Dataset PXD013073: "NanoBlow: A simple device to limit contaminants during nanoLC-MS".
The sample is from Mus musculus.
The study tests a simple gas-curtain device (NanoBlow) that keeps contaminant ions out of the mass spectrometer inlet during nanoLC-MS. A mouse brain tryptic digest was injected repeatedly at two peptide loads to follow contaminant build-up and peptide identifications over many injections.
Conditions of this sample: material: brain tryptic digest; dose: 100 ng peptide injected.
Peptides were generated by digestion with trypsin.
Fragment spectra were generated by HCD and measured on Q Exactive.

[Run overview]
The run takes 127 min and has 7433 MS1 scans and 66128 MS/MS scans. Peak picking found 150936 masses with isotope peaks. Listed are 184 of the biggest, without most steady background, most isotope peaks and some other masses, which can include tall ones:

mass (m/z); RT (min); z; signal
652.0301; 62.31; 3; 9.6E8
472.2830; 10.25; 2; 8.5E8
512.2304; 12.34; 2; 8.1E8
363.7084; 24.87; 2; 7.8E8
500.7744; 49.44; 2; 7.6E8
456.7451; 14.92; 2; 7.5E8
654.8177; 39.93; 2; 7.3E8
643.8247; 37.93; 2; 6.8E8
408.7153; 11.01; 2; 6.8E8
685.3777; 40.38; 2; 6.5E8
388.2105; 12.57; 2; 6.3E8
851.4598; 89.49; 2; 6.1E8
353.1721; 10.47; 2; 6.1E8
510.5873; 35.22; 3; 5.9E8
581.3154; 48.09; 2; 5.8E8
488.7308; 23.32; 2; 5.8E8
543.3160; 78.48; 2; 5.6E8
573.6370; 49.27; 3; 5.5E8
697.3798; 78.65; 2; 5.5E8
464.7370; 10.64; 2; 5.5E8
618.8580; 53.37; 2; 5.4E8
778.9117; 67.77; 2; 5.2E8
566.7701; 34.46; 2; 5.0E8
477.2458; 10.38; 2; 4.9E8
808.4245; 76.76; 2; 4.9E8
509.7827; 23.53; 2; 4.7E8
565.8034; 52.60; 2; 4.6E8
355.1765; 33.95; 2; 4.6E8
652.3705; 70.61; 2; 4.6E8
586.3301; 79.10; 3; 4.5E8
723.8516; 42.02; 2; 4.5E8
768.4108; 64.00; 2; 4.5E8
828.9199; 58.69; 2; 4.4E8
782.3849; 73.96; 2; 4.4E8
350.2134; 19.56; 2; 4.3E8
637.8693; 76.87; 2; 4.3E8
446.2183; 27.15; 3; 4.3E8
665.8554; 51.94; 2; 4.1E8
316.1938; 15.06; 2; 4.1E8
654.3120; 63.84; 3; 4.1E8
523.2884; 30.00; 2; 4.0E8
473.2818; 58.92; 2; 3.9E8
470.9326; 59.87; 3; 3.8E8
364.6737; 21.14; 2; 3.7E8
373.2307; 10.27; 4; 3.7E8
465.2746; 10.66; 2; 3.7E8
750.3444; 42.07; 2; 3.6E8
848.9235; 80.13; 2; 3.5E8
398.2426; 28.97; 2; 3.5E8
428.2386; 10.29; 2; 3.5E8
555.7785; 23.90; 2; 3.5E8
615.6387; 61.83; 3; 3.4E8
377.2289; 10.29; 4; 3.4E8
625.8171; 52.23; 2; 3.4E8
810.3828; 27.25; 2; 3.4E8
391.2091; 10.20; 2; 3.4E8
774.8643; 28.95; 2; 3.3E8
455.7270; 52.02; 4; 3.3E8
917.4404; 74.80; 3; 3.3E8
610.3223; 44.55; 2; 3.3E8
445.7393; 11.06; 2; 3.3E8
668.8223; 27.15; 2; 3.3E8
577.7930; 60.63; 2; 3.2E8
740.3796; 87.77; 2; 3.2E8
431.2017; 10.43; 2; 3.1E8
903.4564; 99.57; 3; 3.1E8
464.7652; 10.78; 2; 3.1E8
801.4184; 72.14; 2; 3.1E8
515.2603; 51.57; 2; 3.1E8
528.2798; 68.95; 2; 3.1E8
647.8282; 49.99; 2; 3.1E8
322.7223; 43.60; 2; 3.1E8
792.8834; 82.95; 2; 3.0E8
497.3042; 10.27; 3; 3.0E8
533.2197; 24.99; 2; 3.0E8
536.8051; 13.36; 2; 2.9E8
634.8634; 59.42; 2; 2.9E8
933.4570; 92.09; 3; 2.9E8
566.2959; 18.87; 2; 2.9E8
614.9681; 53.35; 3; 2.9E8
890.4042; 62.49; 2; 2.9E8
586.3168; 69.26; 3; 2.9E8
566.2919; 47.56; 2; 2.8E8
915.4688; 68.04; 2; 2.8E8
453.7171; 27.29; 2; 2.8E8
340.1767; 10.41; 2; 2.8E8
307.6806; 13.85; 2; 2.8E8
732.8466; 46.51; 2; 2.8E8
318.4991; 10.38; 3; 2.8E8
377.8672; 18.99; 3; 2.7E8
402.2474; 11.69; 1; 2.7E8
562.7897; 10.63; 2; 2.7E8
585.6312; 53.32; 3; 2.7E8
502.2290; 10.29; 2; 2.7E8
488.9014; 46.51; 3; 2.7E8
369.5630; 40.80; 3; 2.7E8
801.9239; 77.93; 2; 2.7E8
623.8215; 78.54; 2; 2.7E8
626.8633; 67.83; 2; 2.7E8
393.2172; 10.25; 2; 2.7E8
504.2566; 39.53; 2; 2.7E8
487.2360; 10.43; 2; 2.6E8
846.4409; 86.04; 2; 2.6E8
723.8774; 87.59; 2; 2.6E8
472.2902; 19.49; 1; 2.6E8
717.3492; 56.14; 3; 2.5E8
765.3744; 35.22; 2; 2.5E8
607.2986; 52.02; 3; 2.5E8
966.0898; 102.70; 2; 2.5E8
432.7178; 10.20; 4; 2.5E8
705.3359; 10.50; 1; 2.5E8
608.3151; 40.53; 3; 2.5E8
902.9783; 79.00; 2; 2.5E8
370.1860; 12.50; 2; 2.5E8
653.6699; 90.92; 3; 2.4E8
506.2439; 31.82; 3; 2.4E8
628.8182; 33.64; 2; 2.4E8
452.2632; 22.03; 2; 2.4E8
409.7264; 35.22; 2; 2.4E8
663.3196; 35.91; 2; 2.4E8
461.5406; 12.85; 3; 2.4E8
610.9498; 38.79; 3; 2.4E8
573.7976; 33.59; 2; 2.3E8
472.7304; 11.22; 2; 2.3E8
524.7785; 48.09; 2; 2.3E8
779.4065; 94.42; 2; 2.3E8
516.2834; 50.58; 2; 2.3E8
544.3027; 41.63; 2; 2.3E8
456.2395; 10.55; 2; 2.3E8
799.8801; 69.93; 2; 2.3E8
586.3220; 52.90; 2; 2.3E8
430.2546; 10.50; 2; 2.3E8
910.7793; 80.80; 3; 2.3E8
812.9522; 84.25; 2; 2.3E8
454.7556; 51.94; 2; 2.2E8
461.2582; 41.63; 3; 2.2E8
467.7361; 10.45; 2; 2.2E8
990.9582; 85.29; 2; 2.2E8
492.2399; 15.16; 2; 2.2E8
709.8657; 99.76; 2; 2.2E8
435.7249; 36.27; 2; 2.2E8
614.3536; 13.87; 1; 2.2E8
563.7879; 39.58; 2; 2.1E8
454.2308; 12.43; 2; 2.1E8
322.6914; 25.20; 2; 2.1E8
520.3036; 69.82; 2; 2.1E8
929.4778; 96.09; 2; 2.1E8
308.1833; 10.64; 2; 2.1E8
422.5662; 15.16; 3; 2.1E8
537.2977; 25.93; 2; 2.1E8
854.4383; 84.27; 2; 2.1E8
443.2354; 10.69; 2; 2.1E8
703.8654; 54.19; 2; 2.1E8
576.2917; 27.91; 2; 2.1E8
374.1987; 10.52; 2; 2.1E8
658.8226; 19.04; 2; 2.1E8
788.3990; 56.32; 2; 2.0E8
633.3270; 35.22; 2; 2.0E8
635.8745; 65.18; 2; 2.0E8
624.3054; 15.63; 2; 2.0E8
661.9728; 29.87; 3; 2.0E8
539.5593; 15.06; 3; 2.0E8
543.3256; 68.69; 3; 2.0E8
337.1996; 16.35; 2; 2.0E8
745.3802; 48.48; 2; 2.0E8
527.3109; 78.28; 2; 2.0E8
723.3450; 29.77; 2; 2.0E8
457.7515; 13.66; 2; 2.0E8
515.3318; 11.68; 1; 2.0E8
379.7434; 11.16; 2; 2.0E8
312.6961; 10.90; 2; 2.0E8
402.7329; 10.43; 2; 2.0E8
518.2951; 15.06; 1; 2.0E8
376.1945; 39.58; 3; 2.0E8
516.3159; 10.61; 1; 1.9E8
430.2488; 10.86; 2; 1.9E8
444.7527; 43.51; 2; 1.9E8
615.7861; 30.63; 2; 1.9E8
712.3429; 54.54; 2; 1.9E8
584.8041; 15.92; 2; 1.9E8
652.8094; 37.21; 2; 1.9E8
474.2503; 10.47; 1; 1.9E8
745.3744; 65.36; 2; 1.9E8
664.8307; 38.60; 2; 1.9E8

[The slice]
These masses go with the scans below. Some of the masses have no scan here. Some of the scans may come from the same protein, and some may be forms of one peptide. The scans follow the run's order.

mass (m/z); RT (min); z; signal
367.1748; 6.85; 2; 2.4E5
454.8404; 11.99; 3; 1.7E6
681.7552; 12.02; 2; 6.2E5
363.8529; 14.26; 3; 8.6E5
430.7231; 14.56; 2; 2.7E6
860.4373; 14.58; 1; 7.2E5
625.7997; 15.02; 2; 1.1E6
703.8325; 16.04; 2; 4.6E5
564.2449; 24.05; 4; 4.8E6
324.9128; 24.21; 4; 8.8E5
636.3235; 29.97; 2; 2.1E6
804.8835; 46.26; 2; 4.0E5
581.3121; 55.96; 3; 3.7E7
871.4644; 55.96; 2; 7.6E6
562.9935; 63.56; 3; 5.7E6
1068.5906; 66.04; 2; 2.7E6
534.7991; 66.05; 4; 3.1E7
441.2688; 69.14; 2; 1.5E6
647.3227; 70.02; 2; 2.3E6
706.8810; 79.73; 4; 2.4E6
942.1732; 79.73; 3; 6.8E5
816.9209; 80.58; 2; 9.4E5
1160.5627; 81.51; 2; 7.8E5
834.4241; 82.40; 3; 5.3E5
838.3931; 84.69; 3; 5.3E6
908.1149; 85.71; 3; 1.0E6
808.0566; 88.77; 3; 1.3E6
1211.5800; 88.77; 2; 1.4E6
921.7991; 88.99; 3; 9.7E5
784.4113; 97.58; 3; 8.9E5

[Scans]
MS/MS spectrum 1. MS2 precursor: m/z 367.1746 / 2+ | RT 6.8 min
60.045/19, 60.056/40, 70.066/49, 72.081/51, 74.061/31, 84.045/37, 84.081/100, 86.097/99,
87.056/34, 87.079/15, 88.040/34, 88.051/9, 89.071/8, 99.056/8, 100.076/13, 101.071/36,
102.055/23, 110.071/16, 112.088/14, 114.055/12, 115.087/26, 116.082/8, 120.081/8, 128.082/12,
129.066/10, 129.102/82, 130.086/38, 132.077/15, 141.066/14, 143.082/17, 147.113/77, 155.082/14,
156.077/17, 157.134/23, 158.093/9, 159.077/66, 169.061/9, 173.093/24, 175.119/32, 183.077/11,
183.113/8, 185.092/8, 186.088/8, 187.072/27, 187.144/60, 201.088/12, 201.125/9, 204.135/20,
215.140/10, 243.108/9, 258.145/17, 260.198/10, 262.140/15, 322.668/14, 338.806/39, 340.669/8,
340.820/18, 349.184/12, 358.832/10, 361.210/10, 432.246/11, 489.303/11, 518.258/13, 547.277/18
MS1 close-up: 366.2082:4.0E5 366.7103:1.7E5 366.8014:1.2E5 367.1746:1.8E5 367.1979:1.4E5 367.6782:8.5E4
Potential peptides:
* DADAVDK 98%
From: Protein S100 (S100a1, Q91V77)
Labelled peaks: 72.081 [imm V] | 84.081 [imm K-NH3] | 88.040 [a1] | 129.102 [y1-H2O] | 130.086 [y1-NH3] | 147.113 [y1] | 159.077 [a2] | 169.061 [b2-H2O] | 187.072 [b2] | 262.140 [y2] | 361.210 [y3] | 432.246 [y4] | 547.277 [y5]

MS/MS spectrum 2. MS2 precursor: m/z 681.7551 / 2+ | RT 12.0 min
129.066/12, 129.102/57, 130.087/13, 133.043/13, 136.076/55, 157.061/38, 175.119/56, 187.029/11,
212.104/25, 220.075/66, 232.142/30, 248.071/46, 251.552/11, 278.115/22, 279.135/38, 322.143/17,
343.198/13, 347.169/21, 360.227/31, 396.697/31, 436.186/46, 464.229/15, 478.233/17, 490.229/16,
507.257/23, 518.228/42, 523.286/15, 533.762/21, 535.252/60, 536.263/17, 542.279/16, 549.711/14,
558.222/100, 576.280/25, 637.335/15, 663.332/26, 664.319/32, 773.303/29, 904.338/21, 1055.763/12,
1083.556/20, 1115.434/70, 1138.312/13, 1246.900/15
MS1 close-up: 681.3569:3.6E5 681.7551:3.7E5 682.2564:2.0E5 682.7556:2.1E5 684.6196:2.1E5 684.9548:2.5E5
Potential peptides:
* C[+57.0215]SPNMC[+57.0215]EHDGR 99%
From: Contactin-associated protein 1 (Cntnap1, O54991)
Labelled peaks: 133.043 [a1] | 175.119 [y1] | 220.075 [a2] | 232.142 [y2] | 248.071 [b2] | 347.169 [y3] | 549.711 [y9-NH3++] | 558.222 [y9++] | 773.303 [y6] | 904.338 [y7] | 1115.434 [y9]

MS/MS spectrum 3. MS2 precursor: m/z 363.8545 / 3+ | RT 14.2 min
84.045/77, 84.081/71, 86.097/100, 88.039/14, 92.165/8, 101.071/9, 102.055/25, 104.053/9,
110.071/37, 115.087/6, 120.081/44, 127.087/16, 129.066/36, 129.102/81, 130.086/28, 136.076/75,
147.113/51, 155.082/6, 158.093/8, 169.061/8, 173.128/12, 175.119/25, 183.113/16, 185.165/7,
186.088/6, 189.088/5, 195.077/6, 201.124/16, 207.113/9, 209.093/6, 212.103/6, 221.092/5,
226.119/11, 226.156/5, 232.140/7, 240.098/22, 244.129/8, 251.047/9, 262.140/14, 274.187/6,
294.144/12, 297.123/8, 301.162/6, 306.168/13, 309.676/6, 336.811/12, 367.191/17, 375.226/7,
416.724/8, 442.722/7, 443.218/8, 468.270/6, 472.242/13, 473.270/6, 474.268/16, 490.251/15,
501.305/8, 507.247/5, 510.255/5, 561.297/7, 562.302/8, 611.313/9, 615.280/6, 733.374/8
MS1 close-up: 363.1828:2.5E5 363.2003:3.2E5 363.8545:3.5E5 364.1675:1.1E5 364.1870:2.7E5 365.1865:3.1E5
Potential peptides:
* EQVDKDLDK 99%
From: Exopolyphosphatase PRUNE1 (Prune1, Q8BIW1)
Labelled peaks: 84.045 [imm E-H2O] | 84.081 [imm K-NH3] | 86.097 [imm L/I] | 88.039 [imm D] | 101.071 [imm Q] | 102.055 [a1] | 129.102 [y1-H2O] | 130.086 [y1-NH3] | 147.113 [y1] | 240.098 [b2-H2O] | 244.129 [y2-H2O] | 262.140 [y2] | 301.162 [y5-NH3++] | 309.676 [y5++] | 367.191 [y6++] | 375.226 [y3] | 416.724 [y7++] | 472.242 [y4-H2O] | 490.251 [y4] | 733.374 [y6]

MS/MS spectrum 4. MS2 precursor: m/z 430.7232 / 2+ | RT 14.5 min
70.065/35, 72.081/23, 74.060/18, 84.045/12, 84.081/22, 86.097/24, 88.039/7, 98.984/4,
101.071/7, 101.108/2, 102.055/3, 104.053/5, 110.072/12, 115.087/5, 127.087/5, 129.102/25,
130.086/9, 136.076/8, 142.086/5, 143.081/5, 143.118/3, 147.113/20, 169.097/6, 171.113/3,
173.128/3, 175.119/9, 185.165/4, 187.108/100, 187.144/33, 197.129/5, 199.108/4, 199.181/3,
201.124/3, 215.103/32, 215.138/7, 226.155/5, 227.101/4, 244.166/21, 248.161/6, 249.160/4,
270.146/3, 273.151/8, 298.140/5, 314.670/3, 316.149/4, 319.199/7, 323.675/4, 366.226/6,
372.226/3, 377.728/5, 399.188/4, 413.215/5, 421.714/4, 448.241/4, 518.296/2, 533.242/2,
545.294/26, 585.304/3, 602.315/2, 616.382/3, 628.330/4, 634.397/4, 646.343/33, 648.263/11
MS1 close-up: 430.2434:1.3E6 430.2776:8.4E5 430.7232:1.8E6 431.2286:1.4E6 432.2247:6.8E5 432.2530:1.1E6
Potential peptides:
* DVTPEATK 99%
From: Gephyrin (Gphn, Q8BUV3)
Labelled peaks: 70.065 [imm P] | 72.081 [imm V] | 74.060 [imm T] | 84.045 [imm E-H2O] | 84.081 [imm K-NH3] | 88.039 [a1] | 101.108 [imm K] | 102.055 [imm E] | 129.102 [y1-H2O] | 130.086 [y1-NH3] | 147.113 [y1] | 171.113 [internal TP-CO] | 173.128 [internal VT-CO] | 187.108 [a2] | 199.108 [internal TP] | 201.124 [internal VT] | 215.103 [b2] | 227.101 [internal PE] | 248.161 [y2] | 273.151 [y5++] | 298.140 [b3-H2O] | 314.670 [y6-H2O++] | 316.149 [b3] | 319.199 [y3] | 323.675 [y6++] | 399.188 [internal TPEA] | 421.714 [parent-H2O++] | 448.241 [y4] | 545.294 [y5] | 628.330 [y6-H2O] | 646.343 [y6]

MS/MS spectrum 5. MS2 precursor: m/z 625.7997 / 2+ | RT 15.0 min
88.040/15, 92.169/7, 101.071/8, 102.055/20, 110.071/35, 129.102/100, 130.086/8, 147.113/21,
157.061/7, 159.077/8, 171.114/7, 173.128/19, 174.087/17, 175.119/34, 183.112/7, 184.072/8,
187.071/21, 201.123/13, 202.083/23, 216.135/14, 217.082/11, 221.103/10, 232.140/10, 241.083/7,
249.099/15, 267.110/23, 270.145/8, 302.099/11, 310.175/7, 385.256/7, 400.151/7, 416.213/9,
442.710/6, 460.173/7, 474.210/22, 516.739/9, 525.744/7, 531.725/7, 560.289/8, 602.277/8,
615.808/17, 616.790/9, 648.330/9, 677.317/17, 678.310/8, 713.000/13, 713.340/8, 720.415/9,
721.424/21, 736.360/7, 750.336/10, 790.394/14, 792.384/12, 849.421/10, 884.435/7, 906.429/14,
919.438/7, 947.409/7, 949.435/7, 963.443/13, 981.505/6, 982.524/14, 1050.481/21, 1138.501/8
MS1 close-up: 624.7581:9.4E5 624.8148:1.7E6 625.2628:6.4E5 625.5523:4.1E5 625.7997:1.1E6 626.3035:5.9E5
Potential peptides:
* LSSGGGGSSETVGR 99%
From: Rho guanine nucleotide exchange factor 17 (Arhgef17, Q80U35)
Labelled peaks: 102.055 [imm E] | 173.128 [a2] | 175.119 [y1] | 183.112 [b2-H2O] | 184.072 [internal SGG-H2O] | 201.123 [b2] | 202.083 [internal SGG] | 232.140 [y2] | 270.145 [b3-H2O] | 516.739 [y12-H2O++] | 525.744 [y12++] | 648.330 [y6] | 792.384 [y8] | 906.429 [y10] | 963.443 [y11] | 1050.481 [y12]
Looks chimeric with: ADDPTM[+15.9949]GEGPDK [z=2] - 147.113 [y1] | 187.071 [b2] | 302.099 [b3] | 416.213 [y4] | 602.277 [y6] | 947.409 [y9]

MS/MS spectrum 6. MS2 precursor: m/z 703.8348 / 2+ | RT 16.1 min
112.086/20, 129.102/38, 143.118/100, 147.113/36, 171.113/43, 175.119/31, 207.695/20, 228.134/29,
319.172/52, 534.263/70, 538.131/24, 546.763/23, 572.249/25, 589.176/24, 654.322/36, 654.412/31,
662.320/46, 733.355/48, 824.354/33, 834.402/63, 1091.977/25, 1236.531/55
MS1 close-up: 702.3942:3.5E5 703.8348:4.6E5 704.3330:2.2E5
Potential peptides:
* GIGSEETAQSQGSR 99%
From: E3 ubiquitin-protein ligase HECW1 (Hecw1, Q8K4P8)
Labelled peaks: 112.086 [imm R-NH3] | 143.118 [a2] | 171.113 [b2] | 175.119 [y1] | 228.134 [b3] | 319.172 [y3] | 534.263 [y5] | 662.320 [y6] | 733.355 [y7] | 834.402 [y8] | 1236.531 [y12]

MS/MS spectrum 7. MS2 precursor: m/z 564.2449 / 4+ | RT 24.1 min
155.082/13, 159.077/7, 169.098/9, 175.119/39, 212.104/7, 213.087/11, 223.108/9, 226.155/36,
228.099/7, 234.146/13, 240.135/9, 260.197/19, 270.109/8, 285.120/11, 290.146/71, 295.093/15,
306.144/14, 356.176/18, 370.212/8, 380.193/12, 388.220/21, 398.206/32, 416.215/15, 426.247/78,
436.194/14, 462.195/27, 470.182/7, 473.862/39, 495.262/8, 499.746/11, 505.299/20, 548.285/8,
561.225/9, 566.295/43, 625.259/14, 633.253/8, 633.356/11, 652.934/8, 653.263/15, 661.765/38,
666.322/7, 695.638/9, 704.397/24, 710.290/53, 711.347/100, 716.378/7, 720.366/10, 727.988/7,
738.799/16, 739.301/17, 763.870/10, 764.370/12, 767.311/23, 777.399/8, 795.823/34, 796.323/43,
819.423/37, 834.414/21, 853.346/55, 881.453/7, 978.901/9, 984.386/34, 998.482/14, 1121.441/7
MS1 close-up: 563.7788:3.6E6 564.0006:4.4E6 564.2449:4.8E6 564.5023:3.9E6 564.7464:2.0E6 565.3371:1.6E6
Potential peptides:
* APKPDGPGGGPGGSHMGGNYGDDR with an M+1 precursor 90%
From: RNA-binding protein FUS (Fus, P56959)
Labelled peaks: 155.082 [internal GP] | 169.098 [b2] | 175.119 [y1] | 212.104 [internal GPG] | 213.087 [internal PD] | 226.155 [internal PK] | 270.109 [internal PDG] | 290.146 [y2] | 380.193 [b9-H2O++] | 398.206 [internal KPDG] | 436.194 [internal PGGSH] | 462.195 [y4] | 473.862 [y14+++] | 548.285 [b6-H2O] | 561.225 [y10++] | 566.295 [b6] | 625.259 [y5] | 633.253 [y12++] | 652.934 [y21+++] | 653.263 [y21+++ iso1] | 661.765 [y13++] | 695.638 [y22+++] | 710.290 [y14++] | 720.366 [b8] | 727.988 [y23+++] | 738.799 [y15++] | 739.301 [y6] | 767.311 [y16++] | 795.823 [y17++] | 796.323 [y7] | 834.414 [b10] | 853.346 [y8] | 978.901 [y21++] | 984.386 [y9] | 1121.441 [y10]

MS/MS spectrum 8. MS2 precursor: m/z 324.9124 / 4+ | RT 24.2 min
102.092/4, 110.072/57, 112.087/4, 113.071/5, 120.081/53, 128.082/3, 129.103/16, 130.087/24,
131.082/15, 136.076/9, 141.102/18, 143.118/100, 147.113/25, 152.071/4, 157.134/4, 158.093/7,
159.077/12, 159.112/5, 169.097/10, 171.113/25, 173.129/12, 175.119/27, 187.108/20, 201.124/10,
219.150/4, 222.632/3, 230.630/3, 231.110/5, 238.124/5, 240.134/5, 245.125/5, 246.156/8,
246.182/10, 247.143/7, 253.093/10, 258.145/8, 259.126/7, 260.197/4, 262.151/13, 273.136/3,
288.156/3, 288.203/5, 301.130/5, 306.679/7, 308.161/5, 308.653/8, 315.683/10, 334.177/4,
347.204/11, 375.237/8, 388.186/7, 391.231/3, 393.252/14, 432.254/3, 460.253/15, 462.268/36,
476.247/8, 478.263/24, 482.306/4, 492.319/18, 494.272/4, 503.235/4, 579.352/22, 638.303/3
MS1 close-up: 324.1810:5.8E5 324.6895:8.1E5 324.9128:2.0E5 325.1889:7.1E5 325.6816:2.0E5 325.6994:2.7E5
Potential peptides:
* HDLHYHFTAR 99%
From: Contactin-associated protein 1 (Cntnap1, O54991)
Labelled peaks: 110.072 [imm H] | 112.087 [imm R-NH3] | 120.081 [imm F] | 136.076 [imm Y] | 158.093 [y1-NH3] | 175.119 [y1] | 246.156 [y2] | 253.093 [b2] | 347.204 [y3] | 494.272 [y4] | 503.235 [b4]

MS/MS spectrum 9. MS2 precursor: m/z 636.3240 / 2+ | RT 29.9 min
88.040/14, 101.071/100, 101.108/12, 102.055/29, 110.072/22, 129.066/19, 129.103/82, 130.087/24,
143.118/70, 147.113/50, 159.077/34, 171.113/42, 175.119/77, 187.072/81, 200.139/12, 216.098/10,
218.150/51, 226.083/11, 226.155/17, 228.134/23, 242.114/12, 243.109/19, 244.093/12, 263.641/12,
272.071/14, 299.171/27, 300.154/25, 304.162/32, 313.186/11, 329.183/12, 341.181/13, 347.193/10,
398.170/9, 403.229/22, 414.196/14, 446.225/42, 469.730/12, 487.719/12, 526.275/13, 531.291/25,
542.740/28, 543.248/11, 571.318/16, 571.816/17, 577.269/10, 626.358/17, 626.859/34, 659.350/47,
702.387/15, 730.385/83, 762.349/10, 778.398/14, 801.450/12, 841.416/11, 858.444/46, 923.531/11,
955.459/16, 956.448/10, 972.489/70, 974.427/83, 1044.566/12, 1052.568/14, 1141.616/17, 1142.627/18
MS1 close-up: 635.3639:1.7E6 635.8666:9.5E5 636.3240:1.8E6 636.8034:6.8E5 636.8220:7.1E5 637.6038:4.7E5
Potential peptides:
* DALNQAQQVER 99%
From: CAP-Gly domain-containing linker protein 2 (Clip2, Q9Z0H8)
Labelled peaks: 88.040 [a1] | 101.071 [imm Q] | 102.055 [imm E] | 159.077 [a2] | 175.119 [y1] | 187.072 [b2] | 299.171 [internal ALN] | 300.154 [b3] | 304.162 [y2] | 403.229 [y3] | 414.196 [b4] | 531.291 [y4] | 659.350 [y5] | 730.385 [y6] | 841.416 [y7-NH3] | 858.444 [y7] | 955.459 [y8-NH3] | 972.489 [y8]
Looks chimeric with: KPGSVVAAAAAEAK [z=2] - 147.113 [y1] | 218.150 [y2] | 226.155 [b2] | 347.193 [y3] | 801.450 [y9] | 923.531 [b11] | 1044.566 [y12] | 1141.616 [y13]

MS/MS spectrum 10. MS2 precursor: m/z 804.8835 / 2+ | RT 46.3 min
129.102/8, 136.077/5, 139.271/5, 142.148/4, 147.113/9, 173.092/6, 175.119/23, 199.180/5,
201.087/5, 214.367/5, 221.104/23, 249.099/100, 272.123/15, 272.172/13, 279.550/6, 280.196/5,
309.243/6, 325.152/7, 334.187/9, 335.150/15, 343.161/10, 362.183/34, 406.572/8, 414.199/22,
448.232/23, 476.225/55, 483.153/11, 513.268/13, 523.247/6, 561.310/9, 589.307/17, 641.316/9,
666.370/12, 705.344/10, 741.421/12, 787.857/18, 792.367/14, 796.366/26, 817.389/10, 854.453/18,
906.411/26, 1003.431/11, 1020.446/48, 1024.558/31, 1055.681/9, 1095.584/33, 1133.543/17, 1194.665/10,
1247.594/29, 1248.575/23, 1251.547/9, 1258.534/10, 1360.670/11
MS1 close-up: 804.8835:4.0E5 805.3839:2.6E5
Potential peptides:
* [-17.0265]-QHLNLNNSEQLC[+57.0215]R 99%
From: Phosphatidylserine lipase ABHD16A (Abhd16a, Q9Z1Q2)
Labelled peaks: 175.119 [y1] | 221.104 [a2] | 249.099 [b2] | 334.187 [a3] | 335.150 [y2] | 362.183 [b3] | 448.232 [y3] | 476.225 [b4] | 589.307 [b5] | 705.344 [y5] | 792.367 [y6] | 796.366 [parent-NH3++] | 817.389 [b7] | 906.411 [y7] | 1003.431 [y8-NH3] | 1020.446 [y8] | 1133.543 [y9] | 1247.594 [y10] | 1360.670 [y11]

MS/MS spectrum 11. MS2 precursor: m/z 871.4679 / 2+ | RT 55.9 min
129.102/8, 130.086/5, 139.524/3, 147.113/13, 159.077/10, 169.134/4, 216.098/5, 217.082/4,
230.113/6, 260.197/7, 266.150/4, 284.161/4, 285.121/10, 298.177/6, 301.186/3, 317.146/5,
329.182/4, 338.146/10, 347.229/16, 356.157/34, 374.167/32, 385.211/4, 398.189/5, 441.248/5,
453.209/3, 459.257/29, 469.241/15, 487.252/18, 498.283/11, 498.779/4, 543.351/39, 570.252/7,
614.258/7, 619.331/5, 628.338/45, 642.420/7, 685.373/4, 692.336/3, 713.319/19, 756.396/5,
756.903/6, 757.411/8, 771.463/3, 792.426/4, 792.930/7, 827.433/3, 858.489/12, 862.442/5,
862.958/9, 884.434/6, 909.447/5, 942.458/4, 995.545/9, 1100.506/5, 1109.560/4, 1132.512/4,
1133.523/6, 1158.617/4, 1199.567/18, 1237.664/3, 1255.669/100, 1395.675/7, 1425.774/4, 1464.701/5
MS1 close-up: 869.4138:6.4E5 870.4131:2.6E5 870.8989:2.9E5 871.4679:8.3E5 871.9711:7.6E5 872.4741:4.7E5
Potential peptides:
* SAASGIPYHSEVPVSLK 99%
From: Spectrin beta chain, non-erythrocytic 1 (Sptbn1, Q62261)
Labelled peaks: 129.102 [y1-H2O] | 130.086 [y1-NH3] | 147.113 [y1] | 159.077 [b2] | 216.098 [internal ASG] | 217.082 [internal SE] | 230.113 [b3] | 260.197 [y2] | 266.150 [internal PVS-H2O] | 284.161 [internal PVS] | 317.146 [b4] | 329.182 [internal ASGI] | 347.229 [y3] | 356.157 [b5-H2O] | 374.167 [b5] | 453.209 [internal HSEV] | 459.257 [a6] | 469.241 [b6-H2O] | 487.252 [b6] | 498.283 [y9++] | 543.351 [y5] | 614.258 [internal PYHSE] | 619.331 [y11-H2O++] | 628.338 [y11++] | 642.420 [y6] | 756.903 [y14++] | 757.411 [y14++ iso1] | 771.463 [y7] | 792.426 [y15++] | 858.489 [y8] | 884.434 [b9] | 995.545 [y9] | 1100.506 [b11] | 1158.617 [y10] | 1199.567 [b12] | 1237.664 [y11-H2O] | 1255.669 [y11] | 1425.774 [y13] | 1464.701 [b15-H2O]

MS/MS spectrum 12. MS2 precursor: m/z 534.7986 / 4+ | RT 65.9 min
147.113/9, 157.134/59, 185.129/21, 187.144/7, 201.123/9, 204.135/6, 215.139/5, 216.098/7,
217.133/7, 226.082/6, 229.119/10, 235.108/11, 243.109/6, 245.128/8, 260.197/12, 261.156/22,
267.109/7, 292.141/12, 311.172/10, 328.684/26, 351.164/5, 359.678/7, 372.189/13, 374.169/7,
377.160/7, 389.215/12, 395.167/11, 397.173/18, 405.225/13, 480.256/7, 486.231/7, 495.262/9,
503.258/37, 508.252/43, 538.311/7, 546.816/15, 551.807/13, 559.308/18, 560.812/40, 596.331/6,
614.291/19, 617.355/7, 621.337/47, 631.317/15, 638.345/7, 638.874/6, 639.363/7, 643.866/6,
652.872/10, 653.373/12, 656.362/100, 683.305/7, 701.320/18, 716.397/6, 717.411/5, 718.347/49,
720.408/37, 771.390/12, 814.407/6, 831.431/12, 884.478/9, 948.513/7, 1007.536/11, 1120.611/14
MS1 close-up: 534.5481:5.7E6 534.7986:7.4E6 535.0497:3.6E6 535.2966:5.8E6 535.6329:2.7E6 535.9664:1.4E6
Potential peptides:
* ALPGHLKPFETLLSQNQGGK with an M+1 precursor 90%
From: Glutathione S-transferase P 1 (Gstp1, P19157) (or a close relative)
Labelled peaks: 147.113 [y1] | 157.134 [a2] | 185.129 [b2] | 204.135 [y2] | 243.109 [internal QGG] | 261.156 [y3] | 292.141 [internal PGH] | 351.164 [y7-NH3++] | 359.678 [y7++] | 372.189 [y4-NH3] | 374.169 [internal PFE] | 389.215 [y4] | 405.225 [internal LPGH] | 486.231 [y5-NH3] | 503.258 [y5] | 596.331 [b11++] | 614.291 [y6-NH3] | 631.317 [y6] | 643.866 [b12-H2O++] | 652.872 [b12++] | 653.373 [b12++ iso1] | 701.320 [y7-NH3] | 718.347 [y7] | 814.407 [y8-NH3] | 831.431 [y8]
Looks chimeric with: HEQILVLDPPSDLK [z=3] - 260.197 [y2] | 267.109 [b2] | 395.167 [b3] | 508.252 [b4] | 559.308 [y5] | 621.337 [b5] | 656.362 [y6] | 720.408 [b6] | 771.390 [y7] | 884.478 [y8] | 948.513 [b8]

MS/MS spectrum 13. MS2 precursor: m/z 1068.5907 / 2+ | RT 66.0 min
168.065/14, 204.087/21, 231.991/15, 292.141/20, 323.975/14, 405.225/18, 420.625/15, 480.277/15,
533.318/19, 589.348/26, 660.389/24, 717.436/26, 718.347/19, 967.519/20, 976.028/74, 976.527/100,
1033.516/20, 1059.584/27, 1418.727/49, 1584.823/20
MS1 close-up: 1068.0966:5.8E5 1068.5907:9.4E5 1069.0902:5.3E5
Potential peptides:
* HGPLALVDKQM[+15.9949]PVIMVIMK 20%
* HGPLALVDKQMPVIM[+15.9949]VIMK 20%
* HGPLALVDKQMPVIMVIM[+15.9949]K 20%
* ALPGHLKPFETLLSQNQGGK with an M+1 precursor 15%
From: Glutamine--fructose-6-phosphate aminotransferase [isomerizing] 2 (Gfpt2, Q9Z2Z9), if the peptide is right
Labelled peaks under the best match: 292.141 [b3] | 405.225 [b4] | 589.348 [b6] | 1059.584 [b10]

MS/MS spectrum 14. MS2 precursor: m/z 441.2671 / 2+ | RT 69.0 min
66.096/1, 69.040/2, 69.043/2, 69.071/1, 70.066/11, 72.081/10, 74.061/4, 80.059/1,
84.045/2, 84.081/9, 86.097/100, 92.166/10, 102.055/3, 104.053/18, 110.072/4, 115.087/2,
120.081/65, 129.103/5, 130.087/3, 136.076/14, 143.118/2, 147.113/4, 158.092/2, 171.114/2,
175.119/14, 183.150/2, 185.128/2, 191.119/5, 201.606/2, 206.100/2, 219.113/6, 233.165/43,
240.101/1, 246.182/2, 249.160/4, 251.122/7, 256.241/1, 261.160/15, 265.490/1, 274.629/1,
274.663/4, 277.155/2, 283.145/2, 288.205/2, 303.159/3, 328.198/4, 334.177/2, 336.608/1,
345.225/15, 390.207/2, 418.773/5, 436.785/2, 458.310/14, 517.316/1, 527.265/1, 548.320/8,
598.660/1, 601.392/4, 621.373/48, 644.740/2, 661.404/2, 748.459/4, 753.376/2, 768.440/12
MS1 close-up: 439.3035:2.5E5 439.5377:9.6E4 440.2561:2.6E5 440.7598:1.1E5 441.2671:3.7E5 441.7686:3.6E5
Potential peptides:
* IFYIGLR 50%
* LFYLGIR 50%
From: PITH domain-containing protein 1 (Pithd1, Q8BWR2) (or a close relative)
Labelled peaks under the best match: 86.097 [imm L/I] | 120.081 [imm F] | 136.076 [imm Y] | 143.118 [internal IG-CO] | 158.092 [y1-NH3] | 171.114 [internal IG] | 175.119 [y1] | 233.165 [a2] | 249.160 [internal YI-CO] | 261.160 [b2] | 277.155 [internal YI] | 288.205 [y2] | 328.198 [y3-NH3] | 334.177 [internal YIG] | 345.225 [y3] | 458.310 [y4] | 621.373 [y5] | 768.440 [y6]

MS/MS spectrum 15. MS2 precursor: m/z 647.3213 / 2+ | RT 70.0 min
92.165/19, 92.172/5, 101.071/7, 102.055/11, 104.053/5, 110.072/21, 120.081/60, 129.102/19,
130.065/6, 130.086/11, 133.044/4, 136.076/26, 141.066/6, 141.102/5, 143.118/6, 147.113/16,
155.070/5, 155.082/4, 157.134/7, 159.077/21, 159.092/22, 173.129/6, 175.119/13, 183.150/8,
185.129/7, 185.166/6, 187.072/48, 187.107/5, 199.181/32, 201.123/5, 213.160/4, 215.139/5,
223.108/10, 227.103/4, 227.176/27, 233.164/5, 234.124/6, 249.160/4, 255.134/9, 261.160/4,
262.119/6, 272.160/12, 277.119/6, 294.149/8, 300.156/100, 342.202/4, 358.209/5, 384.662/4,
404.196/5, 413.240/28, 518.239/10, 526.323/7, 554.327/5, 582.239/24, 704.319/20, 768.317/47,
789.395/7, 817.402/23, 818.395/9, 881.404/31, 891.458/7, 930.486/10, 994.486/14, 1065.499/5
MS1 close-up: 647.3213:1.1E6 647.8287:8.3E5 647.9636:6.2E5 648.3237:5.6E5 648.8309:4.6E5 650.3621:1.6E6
Potential peptides:
* DALLLWC[+57.0215]QM[+15.9949]K 99%
From: Spectrin beta chain, non-erythrocytic 1 (Sptbn1, Q62261) (or a close relative)
Labelled peaks: 101.071 [imm Q] | 104.053 [imm M] | 129.102 [y1-H2O] | 130.086 [y1-NH3] | 133.044 [imm C(cam)] | 147.113 [y1] | 157.134 [internal AL-CO] | 159.077 [a2] | 159.092 [imm W] | 185.129 [internal AL] | 187.072 [b2] | 199.181 [internal LL-CO] | 227.176 [internal LL] | 272.160 [a3] | 277.119 [y2-NH3] | 294.149 [y2] | 300.156 [b3] | 358.209 [y3-CH4SO] | 384.662 [y5++] | 404.196 [y3-H2O] | 413.240 [b4] | 518.239 [y4-CH4SO] | 526.323 [b5] | 582.239 [y4] | 704.319 [y5-CH4SO] | 768.317 [y5] | 817.402 [y6-CH4SO] | 881.404 [y6] | 930.486 [y7-CH4SO] | 994.486 [y7]

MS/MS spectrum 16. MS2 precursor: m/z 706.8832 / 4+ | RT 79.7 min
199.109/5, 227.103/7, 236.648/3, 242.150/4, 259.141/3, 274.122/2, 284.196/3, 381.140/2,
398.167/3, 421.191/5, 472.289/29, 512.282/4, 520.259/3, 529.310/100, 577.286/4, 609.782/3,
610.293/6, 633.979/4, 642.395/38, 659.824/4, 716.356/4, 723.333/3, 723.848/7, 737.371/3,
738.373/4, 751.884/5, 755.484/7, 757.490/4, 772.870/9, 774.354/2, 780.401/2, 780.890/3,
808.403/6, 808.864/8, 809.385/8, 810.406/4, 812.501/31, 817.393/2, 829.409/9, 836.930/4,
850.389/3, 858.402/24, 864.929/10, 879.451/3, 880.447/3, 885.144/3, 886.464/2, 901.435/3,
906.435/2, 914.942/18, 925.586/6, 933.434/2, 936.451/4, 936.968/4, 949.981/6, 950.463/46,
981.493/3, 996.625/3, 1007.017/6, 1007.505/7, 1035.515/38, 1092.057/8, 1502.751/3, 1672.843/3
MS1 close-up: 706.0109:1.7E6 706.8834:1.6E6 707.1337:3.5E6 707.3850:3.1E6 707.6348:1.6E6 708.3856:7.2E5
Potential peptides:
* GNPEPSVHC[+57.0215]ARPEGGAVLALGLLGPVTR 90%
From: Intercellular adhesion molecule 5 (Icam5, Q60625)
Labelled peaks: 199.109 [internal PE-CO] | 227.103 [internal PE] | 236.648 [y4++] | 242.150 [internal ALG] | 259.141 [y2-NH3] | 284.196 [internal AVL] | 381.140 [b4-NH3] | 398.167 [b4] | 472.289 [y4] | 512.282 [y5-NH3] | 529.310 [y5] | 610.293 [b18+++] | 633.979 [b19+++] | 642.395 [y6] | 755.484 [y7] | 808.864 [b16++] | 812.501 [y8] | 858.402 [b17++] | 885.144 [y26+++] | 906.435 [b18-NH3++] | 914.942 [b18++] | 925.586 [y9] | 950.463 [b19++] | 996.625 [y10] | 1035.515 [b21++] | 1092.057 [b22++]

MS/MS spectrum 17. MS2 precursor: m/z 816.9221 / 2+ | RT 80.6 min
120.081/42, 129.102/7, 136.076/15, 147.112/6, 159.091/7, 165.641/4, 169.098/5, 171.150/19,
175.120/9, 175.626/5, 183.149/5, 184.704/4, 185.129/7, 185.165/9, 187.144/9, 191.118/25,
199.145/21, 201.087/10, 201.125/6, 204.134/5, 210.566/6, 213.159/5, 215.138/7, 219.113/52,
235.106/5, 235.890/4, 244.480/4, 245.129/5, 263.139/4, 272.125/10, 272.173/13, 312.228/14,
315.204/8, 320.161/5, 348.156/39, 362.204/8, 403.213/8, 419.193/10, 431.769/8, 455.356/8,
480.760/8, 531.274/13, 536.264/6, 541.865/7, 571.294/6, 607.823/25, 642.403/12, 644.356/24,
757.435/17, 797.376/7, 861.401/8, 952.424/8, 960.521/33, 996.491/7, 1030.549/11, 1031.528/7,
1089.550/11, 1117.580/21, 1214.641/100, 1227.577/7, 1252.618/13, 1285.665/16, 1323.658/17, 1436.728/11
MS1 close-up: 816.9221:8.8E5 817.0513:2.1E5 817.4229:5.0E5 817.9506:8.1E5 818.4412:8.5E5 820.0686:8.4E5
Potential peptides:
* FAEAPSC[+57.0215]LIIQMPR 99%
From: Ubiquitin carboxyl-terminal hydrolase CYLD (Cyld, Q80TQ2)
Labelled peaks: 120.081 [imm F] | 169.098 [internal AP] | 175.120 [y1] | 191.118 [a2] | 201.087 [internal AE] | 219.113 [b2] | 272.125 [internal AEA] | 272.173 [y2] | 320.161 [a3] | 348.156 [b3] | 403.213 [y3] | 419.193 [b4] | 531.274 [y4] | 571.294 [internal PSC[+57.0215]LI] | 607.823 [y10++] | 644.356 [y5] | 757.435 [y6] | 1030.549 [y8] | 1117.580 [y9] | 1214.641 [y10] | 1285.665 [y11]

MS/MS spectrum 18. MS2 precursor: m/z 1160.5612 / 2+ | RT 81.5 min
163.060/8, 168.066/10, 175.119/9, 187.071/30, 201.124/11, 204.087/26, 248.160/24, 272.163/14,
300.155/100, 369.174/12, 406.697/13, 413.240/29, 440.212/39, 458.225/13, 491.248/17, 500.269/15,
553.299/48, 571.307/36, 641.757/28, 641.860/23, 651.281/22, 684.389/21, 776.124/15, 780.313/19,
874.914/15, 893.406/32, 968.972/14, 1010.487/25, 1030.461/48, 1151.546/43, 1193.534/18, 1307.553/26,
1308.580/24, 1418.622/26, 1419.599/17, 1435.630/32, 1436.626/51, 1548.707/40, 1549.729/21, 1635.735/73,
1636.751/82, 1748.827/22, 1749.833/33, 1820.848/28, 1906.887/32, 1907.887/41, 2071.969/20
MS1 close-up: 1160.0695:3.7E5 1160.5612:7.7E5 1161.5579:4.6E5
Potential peptides:
* DALLSALSIQNYHLEC[+57.0215]NETK with an M+1 precursor 90%
From: Spectrin beta chain, non-erythrocytic 1 (Sptbn1, Q62261)
Labelled peaks: 187.071 [b2] | 201.124 [internal LS] | 248.160 [y2] | 272.163 [a3] | 300.155 [b3] | 413.240 [b4] | 491.248 [y4] | 500.269 [b5] | 553.299 [b6-H2O] | 571.307 [b6] | 651.281 [y5] | 684.389 [b7] | 780.313 [y6] | 874.914 [y14++] | 893.406 [y7] | 1010.487 [y17++] | 1030.461 [y8] | 1151.546 [parent-NH3++] | 1193.534 [y9] | 1307.553 [y10] | 1435.630 [y11] | 1436.626 [y11 iso1] | 1548.707 [y12] | 1635.735 [y13] | 1636.751 [y13 iso1] | 1748.827 [y14] | 1749.833 [y14 iso1] | 1906.887 [y16] | 1907.887 [y16 iso1] | 2071.969 [b18]

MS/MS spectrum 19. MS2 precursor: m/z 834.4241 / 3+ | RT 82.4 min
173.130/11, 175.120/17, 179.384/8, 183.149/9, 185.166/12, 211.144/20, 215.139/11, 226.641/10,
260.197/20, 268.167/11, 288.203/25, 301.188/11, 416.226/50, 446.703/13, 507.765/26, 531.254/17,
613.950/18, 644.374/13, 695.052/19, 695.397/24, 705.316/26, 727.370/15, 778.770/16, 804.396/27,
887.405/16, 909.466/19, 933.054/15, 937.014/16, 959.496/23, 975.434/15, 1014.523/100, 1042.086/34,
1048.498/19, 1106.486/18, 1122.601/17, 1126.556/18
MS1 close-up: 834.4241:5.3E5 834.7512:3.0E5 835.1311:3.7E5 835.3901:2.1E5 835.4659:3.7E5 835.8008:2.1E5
Potential peptides:
* VEC[+57.0215]VGSEGASEGIVLPLVSSN[+0.9840]SGPR 90%
From: Intercellular adhesion molecule 5 (Icam5, Q60625)
Labelled peaks: 175.120 [y1] | 416.226 [y4] | 507.765 [y10++] | 531.254 [y5] | 705.316 [y7] | 1014.523 [y10]

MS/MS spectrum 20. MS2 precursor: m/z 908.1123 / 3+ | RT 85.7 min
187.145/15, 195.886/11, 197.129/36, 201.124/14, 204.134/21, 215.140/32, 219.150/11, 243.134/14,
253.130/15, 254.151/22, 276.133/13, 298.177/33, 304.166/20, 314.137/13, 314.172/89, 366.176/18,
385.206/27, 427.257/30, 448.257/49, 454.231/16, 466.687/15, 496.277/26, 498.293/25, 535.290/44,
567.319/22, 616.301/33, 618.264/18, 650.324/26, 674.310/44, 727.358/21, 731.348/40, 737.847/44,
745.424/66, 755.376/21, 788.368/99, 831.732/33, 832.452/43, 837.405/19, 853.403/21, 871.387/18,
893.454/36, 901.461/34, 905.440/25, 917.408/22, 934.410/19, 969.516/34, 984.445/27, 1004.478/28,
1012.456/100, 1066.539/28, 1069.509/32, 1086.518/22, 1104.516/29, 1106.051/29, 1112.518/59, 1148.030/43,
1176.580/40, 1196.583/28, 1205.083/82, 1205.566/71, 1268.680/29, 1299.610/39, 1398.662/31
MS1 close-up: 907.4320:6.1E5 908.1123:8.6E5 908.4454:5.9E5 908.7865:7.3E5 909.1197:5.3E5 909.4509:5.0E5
Potential peptides:
* ALELASLGC[+57.0215]SSDSYANIHSPISPFGK with an M+1 precursor 80%
* ALELASLGC[+57.0215]SSDSYAN[+0.9840]IHSPISPFGK 5%
From: Ras-specific guanine nucleotide-releasing factor 1 (Rasgrf1, P27671)
Labelled peaks under the best match: 204.134 [y2] | 298.177 [internal SPI] | 314.172 [b3] | 385.206 [internal SPIS] | 427.257 [b4] | 448.257 [y4] | 498.293 [b5] | 535.290 [y5] | 567.319 [b6-H2O] | 745.424 [y7] | 832.452 [y8] | 969.516 [y9] | 1012.456 [y19++] | 1112.518 [y21++] | 1148.030 [y22++]

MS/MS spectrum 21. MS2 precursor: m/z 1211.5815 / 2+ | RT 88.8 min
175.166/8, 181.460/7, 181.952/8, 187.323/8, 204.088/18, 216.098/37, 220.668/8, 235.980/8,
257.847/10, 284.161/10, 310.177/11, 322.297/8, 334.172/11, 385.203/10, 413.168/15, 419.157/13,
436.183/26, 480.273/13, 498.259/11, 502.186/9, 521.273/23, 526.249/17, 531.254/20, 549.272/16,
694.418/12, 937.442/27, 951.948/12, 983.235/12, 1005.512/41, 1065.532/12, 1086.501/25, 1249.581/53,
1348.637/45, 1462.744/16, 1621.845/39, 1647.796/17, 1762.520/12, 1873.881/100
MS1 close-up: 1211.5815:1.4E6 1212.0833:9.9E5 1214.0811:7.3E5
Potential peptides:
* SQYGLPEDAIVYC[+57.0215]NFNQLYK 90%
From: UDP-N-acetylglucosamine--peptide N-acetylglucosaminyltransferase 110 kDa subunit (Ogt, Q8CGY8)
Labelled peaks: 216.098 [b2] | 310.177 [y2] | 413.168 [internal PEDA] | 419.157 [b4-NH3] | 436.183 [b4] | 521.273 [a5] | 526.249 [internal PEDAI] | 531.254 [b5-H2O] | 549.272 [b5] | 937.442 [y15++] | 1086.501 [y8] | 1249.581 [y9] | 1348.637 [y10] | 1647.796 [y13] | 1873.881 [y15]

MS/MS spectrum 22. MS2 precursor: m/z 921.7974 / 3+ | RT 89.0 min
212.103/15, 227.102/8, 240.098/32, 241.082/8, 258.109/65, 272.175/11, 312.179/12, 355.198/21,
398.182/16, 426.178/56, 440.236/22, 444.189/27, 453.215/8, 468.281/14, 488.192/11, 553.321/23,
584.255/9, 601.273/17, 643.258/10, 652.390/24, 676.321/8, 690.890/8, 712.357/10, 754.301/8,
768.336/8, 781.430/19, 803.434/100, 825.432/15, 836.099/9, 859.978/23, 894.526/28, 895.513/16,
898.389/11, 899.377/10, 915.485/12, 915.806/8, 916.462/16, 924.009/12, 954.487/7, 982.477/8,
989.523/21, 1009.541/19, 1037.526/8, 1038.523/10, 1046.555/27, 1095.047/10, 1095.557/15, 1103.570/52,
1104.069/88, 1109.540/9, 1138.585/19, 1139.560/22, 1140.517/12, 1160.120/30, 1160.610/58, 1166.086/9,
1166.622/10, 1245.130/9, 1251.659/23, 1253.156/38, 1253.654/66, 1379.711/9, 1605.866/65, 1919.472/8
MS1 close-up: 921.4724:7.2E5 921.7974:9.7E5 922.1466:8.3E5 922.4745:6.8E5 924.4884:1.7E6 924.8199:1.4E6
Potential peptides:
* EQWLNNMQIPEKLEDLEVIQHR with an M+1 precursor 50%
* EQWLN[+0.9840]NMQIPEKLEDLEVIQHR 35%
From: Spectrin beta chain, non-erythrocytic 1 (Sptbn1, Q62261)
Labelled peaks under the best match: 227.102 [internal PE] | 240.098 [b2-H2O] | 241.082 [b2-NH3] | 258.109 [b2] | 312.179 [y2] | 355.198 [internal PEK] | 426.178 [b3-H2O] | 440.236 [y3] | 444.189 [b3] | 468.281 [internal IPEK] | 488.192 [internal NNMQ] | 553.321 [y4] | 652.390 [y5] | 712.357 [internal PEKLED] | 768.336 [b6-NH3] | 781.430 [y6] | 803.434 [y13++] | 859.978 [y14++] | 894.526 [y7] | 898.389 [b7-H2O] | 899.377 [b7-NH3] | 915.485 [y15-NH3++] | 915.806 [parent-NH3+++] | 924.009 [y15++] | 982.477 [b16-H2O++] | 989.523 [y16++] | 1009.541 [y8] | 1037.526 [y17-H2O++] | 1046.555 [y17++] | 1095.047 [y18-NH3++] | 1095.557 [y18-NH3++ iso1] | 1103.570 [y18++] | 1104.069 [y18++ iso1] | 1138.585 [y9] | 1140.517 [b9-NH3] | 1160.120 [y19++] | 1251.659 [y10] | 1253.156 [y20++] | 1253.654 [y20++ iso1] | 1605.866 [y13]

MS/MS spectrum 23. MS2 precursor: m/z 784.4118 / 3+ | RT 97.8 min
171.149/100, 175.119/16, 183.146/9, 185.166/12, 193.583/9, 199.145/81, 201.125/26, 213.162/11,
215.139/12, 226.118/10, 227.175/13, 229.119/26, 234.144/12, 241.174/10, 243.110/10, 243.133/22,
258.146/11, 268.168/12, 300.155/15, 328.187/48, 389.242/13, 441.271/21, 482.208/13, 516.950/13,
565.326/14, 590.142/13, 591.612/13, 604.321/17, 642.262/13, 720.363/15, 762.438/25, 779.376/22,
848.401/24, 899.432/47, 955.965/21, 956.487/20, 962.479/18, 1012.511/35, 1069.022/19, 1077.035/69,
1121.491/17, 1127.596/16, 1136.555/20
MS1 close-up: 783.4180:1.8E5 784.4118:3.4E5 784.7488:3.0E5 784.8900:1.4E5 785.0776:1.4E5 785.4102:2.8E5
Potential peptides:
* VVELLADIVQNSSLEDSQIEK with a sodium ion in place of a proton (+21.982 Da); the site is not settled 40%
From: Cytochrome b-c1 complex subunit 1, mitochondrial (Uqcrc1, Q9CZ13), if the peptide is right
Labelled peaks: 171.149 [a2] | 185.166 [internal IV-CO] | 199.145 [b2] | 201.125 [internal SL] | 213.162 [internal IV] | 215.139 [internal EL-CO] | 227.175 [internal LL] | 229.119 [internal VE] | 243.110 [internal QN] | 243.133 [internal EL] | 258.146 [y2-H2O] | 328.187 [b3] | 389.242 [y3] | 441.271 [b4] | 848.401 [y7] | 899.432 [y16++] | 955.965 [y17++] | 1012.511 [y18++] | 1077.035 [y19++]

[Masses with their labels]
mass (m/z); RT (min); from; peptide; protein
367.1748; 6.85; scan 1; DADAVDK; S100a1
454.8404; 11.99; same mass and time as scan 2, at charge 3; C[+57.0215]SPNMC[+57.0215]EHDGR; Cntnap1
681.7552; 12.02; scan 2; C[+57.0215]SPNMC[+57.0215]EHDGR; Cntnap1
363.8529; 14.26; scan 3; EQVDKDLDK; Prune1
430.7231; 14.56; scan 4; DVTPEATK; Gphn
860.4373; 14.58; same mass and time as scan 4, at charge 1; DVTPEATK; Gphn
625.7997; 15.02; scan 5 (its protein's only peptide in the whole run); LSSGGGGSSETVGR; Arhgef17 (rests on one peptide)
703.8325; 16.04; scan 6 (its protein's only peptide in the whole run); GIGSEETAQSQGSR; Hecw1 (rests on one peptide)
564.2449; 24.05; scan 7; APKPDGPGGGPGGSHMGGNYGDDR with an M+1 precursor; Fus
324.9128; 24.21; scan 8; HDLHYHFTAR; Cntnap1
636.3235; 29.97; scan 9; DALNQAQQVER; Clip2
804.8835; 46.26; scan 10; [-17.0265]-QHLNLNNSEQLC[+57.0215]R; Abhd16a
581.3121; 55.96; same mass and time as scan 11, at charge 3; SAASGIPYHSEVPVSLK; Sptbn1
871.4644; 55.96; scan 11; SAASGIPYHSEVPVSLK; Sptbn1
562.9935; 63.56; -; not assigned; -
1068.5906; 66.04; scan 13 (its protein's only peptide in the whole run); HGPLALVDKQM[+15.9949]PVIMVIMK (only a guess); Gfpt2, if the peptide is right (rests on one peptide)
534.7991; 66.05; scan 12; ALPGHLKPFETLLSQNQGGK with an M+1 precursor; Gstp1 (or a close relative)
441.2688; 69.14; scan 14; IFYIGLR (I or L uncertain); Pithd1 (or a close relative)
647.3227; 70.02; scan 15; DALLLWC[+57.0215]QM[+15.9949]K; Sptbn1 (or a close relative)
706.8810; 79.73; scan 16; GNPEPSVHC[+57.0215]ARPEGGAVLALGLLGPVTR; Icam5
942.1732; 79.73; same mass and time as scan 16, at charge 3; GNPEPSVHC[+57.0215]ARPEGGAVLALGLLGPVTR; Icam5
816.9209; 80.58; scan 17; FAEAPSC[+57.0215]LIIQMPR; Cyld
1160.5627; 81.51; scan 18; DALLSALSIQNYHLEC[+57.0215]NETK with an M+1 precursor; Sptbn1
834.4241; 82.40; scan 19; VEC[+57.0215]VGSEGASEGIVLPLVSSN[+0.9840]SGPR; Icam5
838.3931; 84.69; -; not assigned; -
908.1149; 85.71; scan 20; ALELASLGC[+57.0215]SSDSYANIHSPISPFGK with an M+1 precursor (uncertain); Rasgrf1
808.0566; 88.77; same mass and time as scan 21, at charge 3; SQYGLPEDAIVYC[+57.0215]NFNQLYK; Ogt
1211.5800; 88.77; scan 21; SQYGLPEDAIVYC[+57.0215]NFNQLYK; Ogt
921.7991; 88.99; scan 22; EQWLNNMQIPEKLEDLEVIQHR with an M+1 precursor (uncertain); Sptbn1
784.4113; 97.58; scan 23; VVELLADIVQNSSLEDSQIEK and a sodium ion in place of a proton (+21.982 Da), position not fixed by the fragments (only a guess); Uqcrc1, if the peptide is right

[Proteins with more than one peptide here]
- Scans 2 and 8: 2 peptides of Contactin-associated protein 1 (Cntnap1, O54991). These scans cover residues 136-145 and 545-555 of its 1385 residues.
- Scans 11, 15, 18 and 22: 4 peptides of Spectrin beta chain, non-erythrocytic 1 (Sptbn1, Q62261). These scans cover residues 177-186, 869-890, 949-968 and 2241-2257 of its 2363 residues. 1 of the peptides could also come from a close relative.
- Scans 16 and 19: 2 peptides of Intercellular adhesion molecule 5 (Icam5, Q60625). These scans cover residues 435-462 and 605-629 of its 917 residues.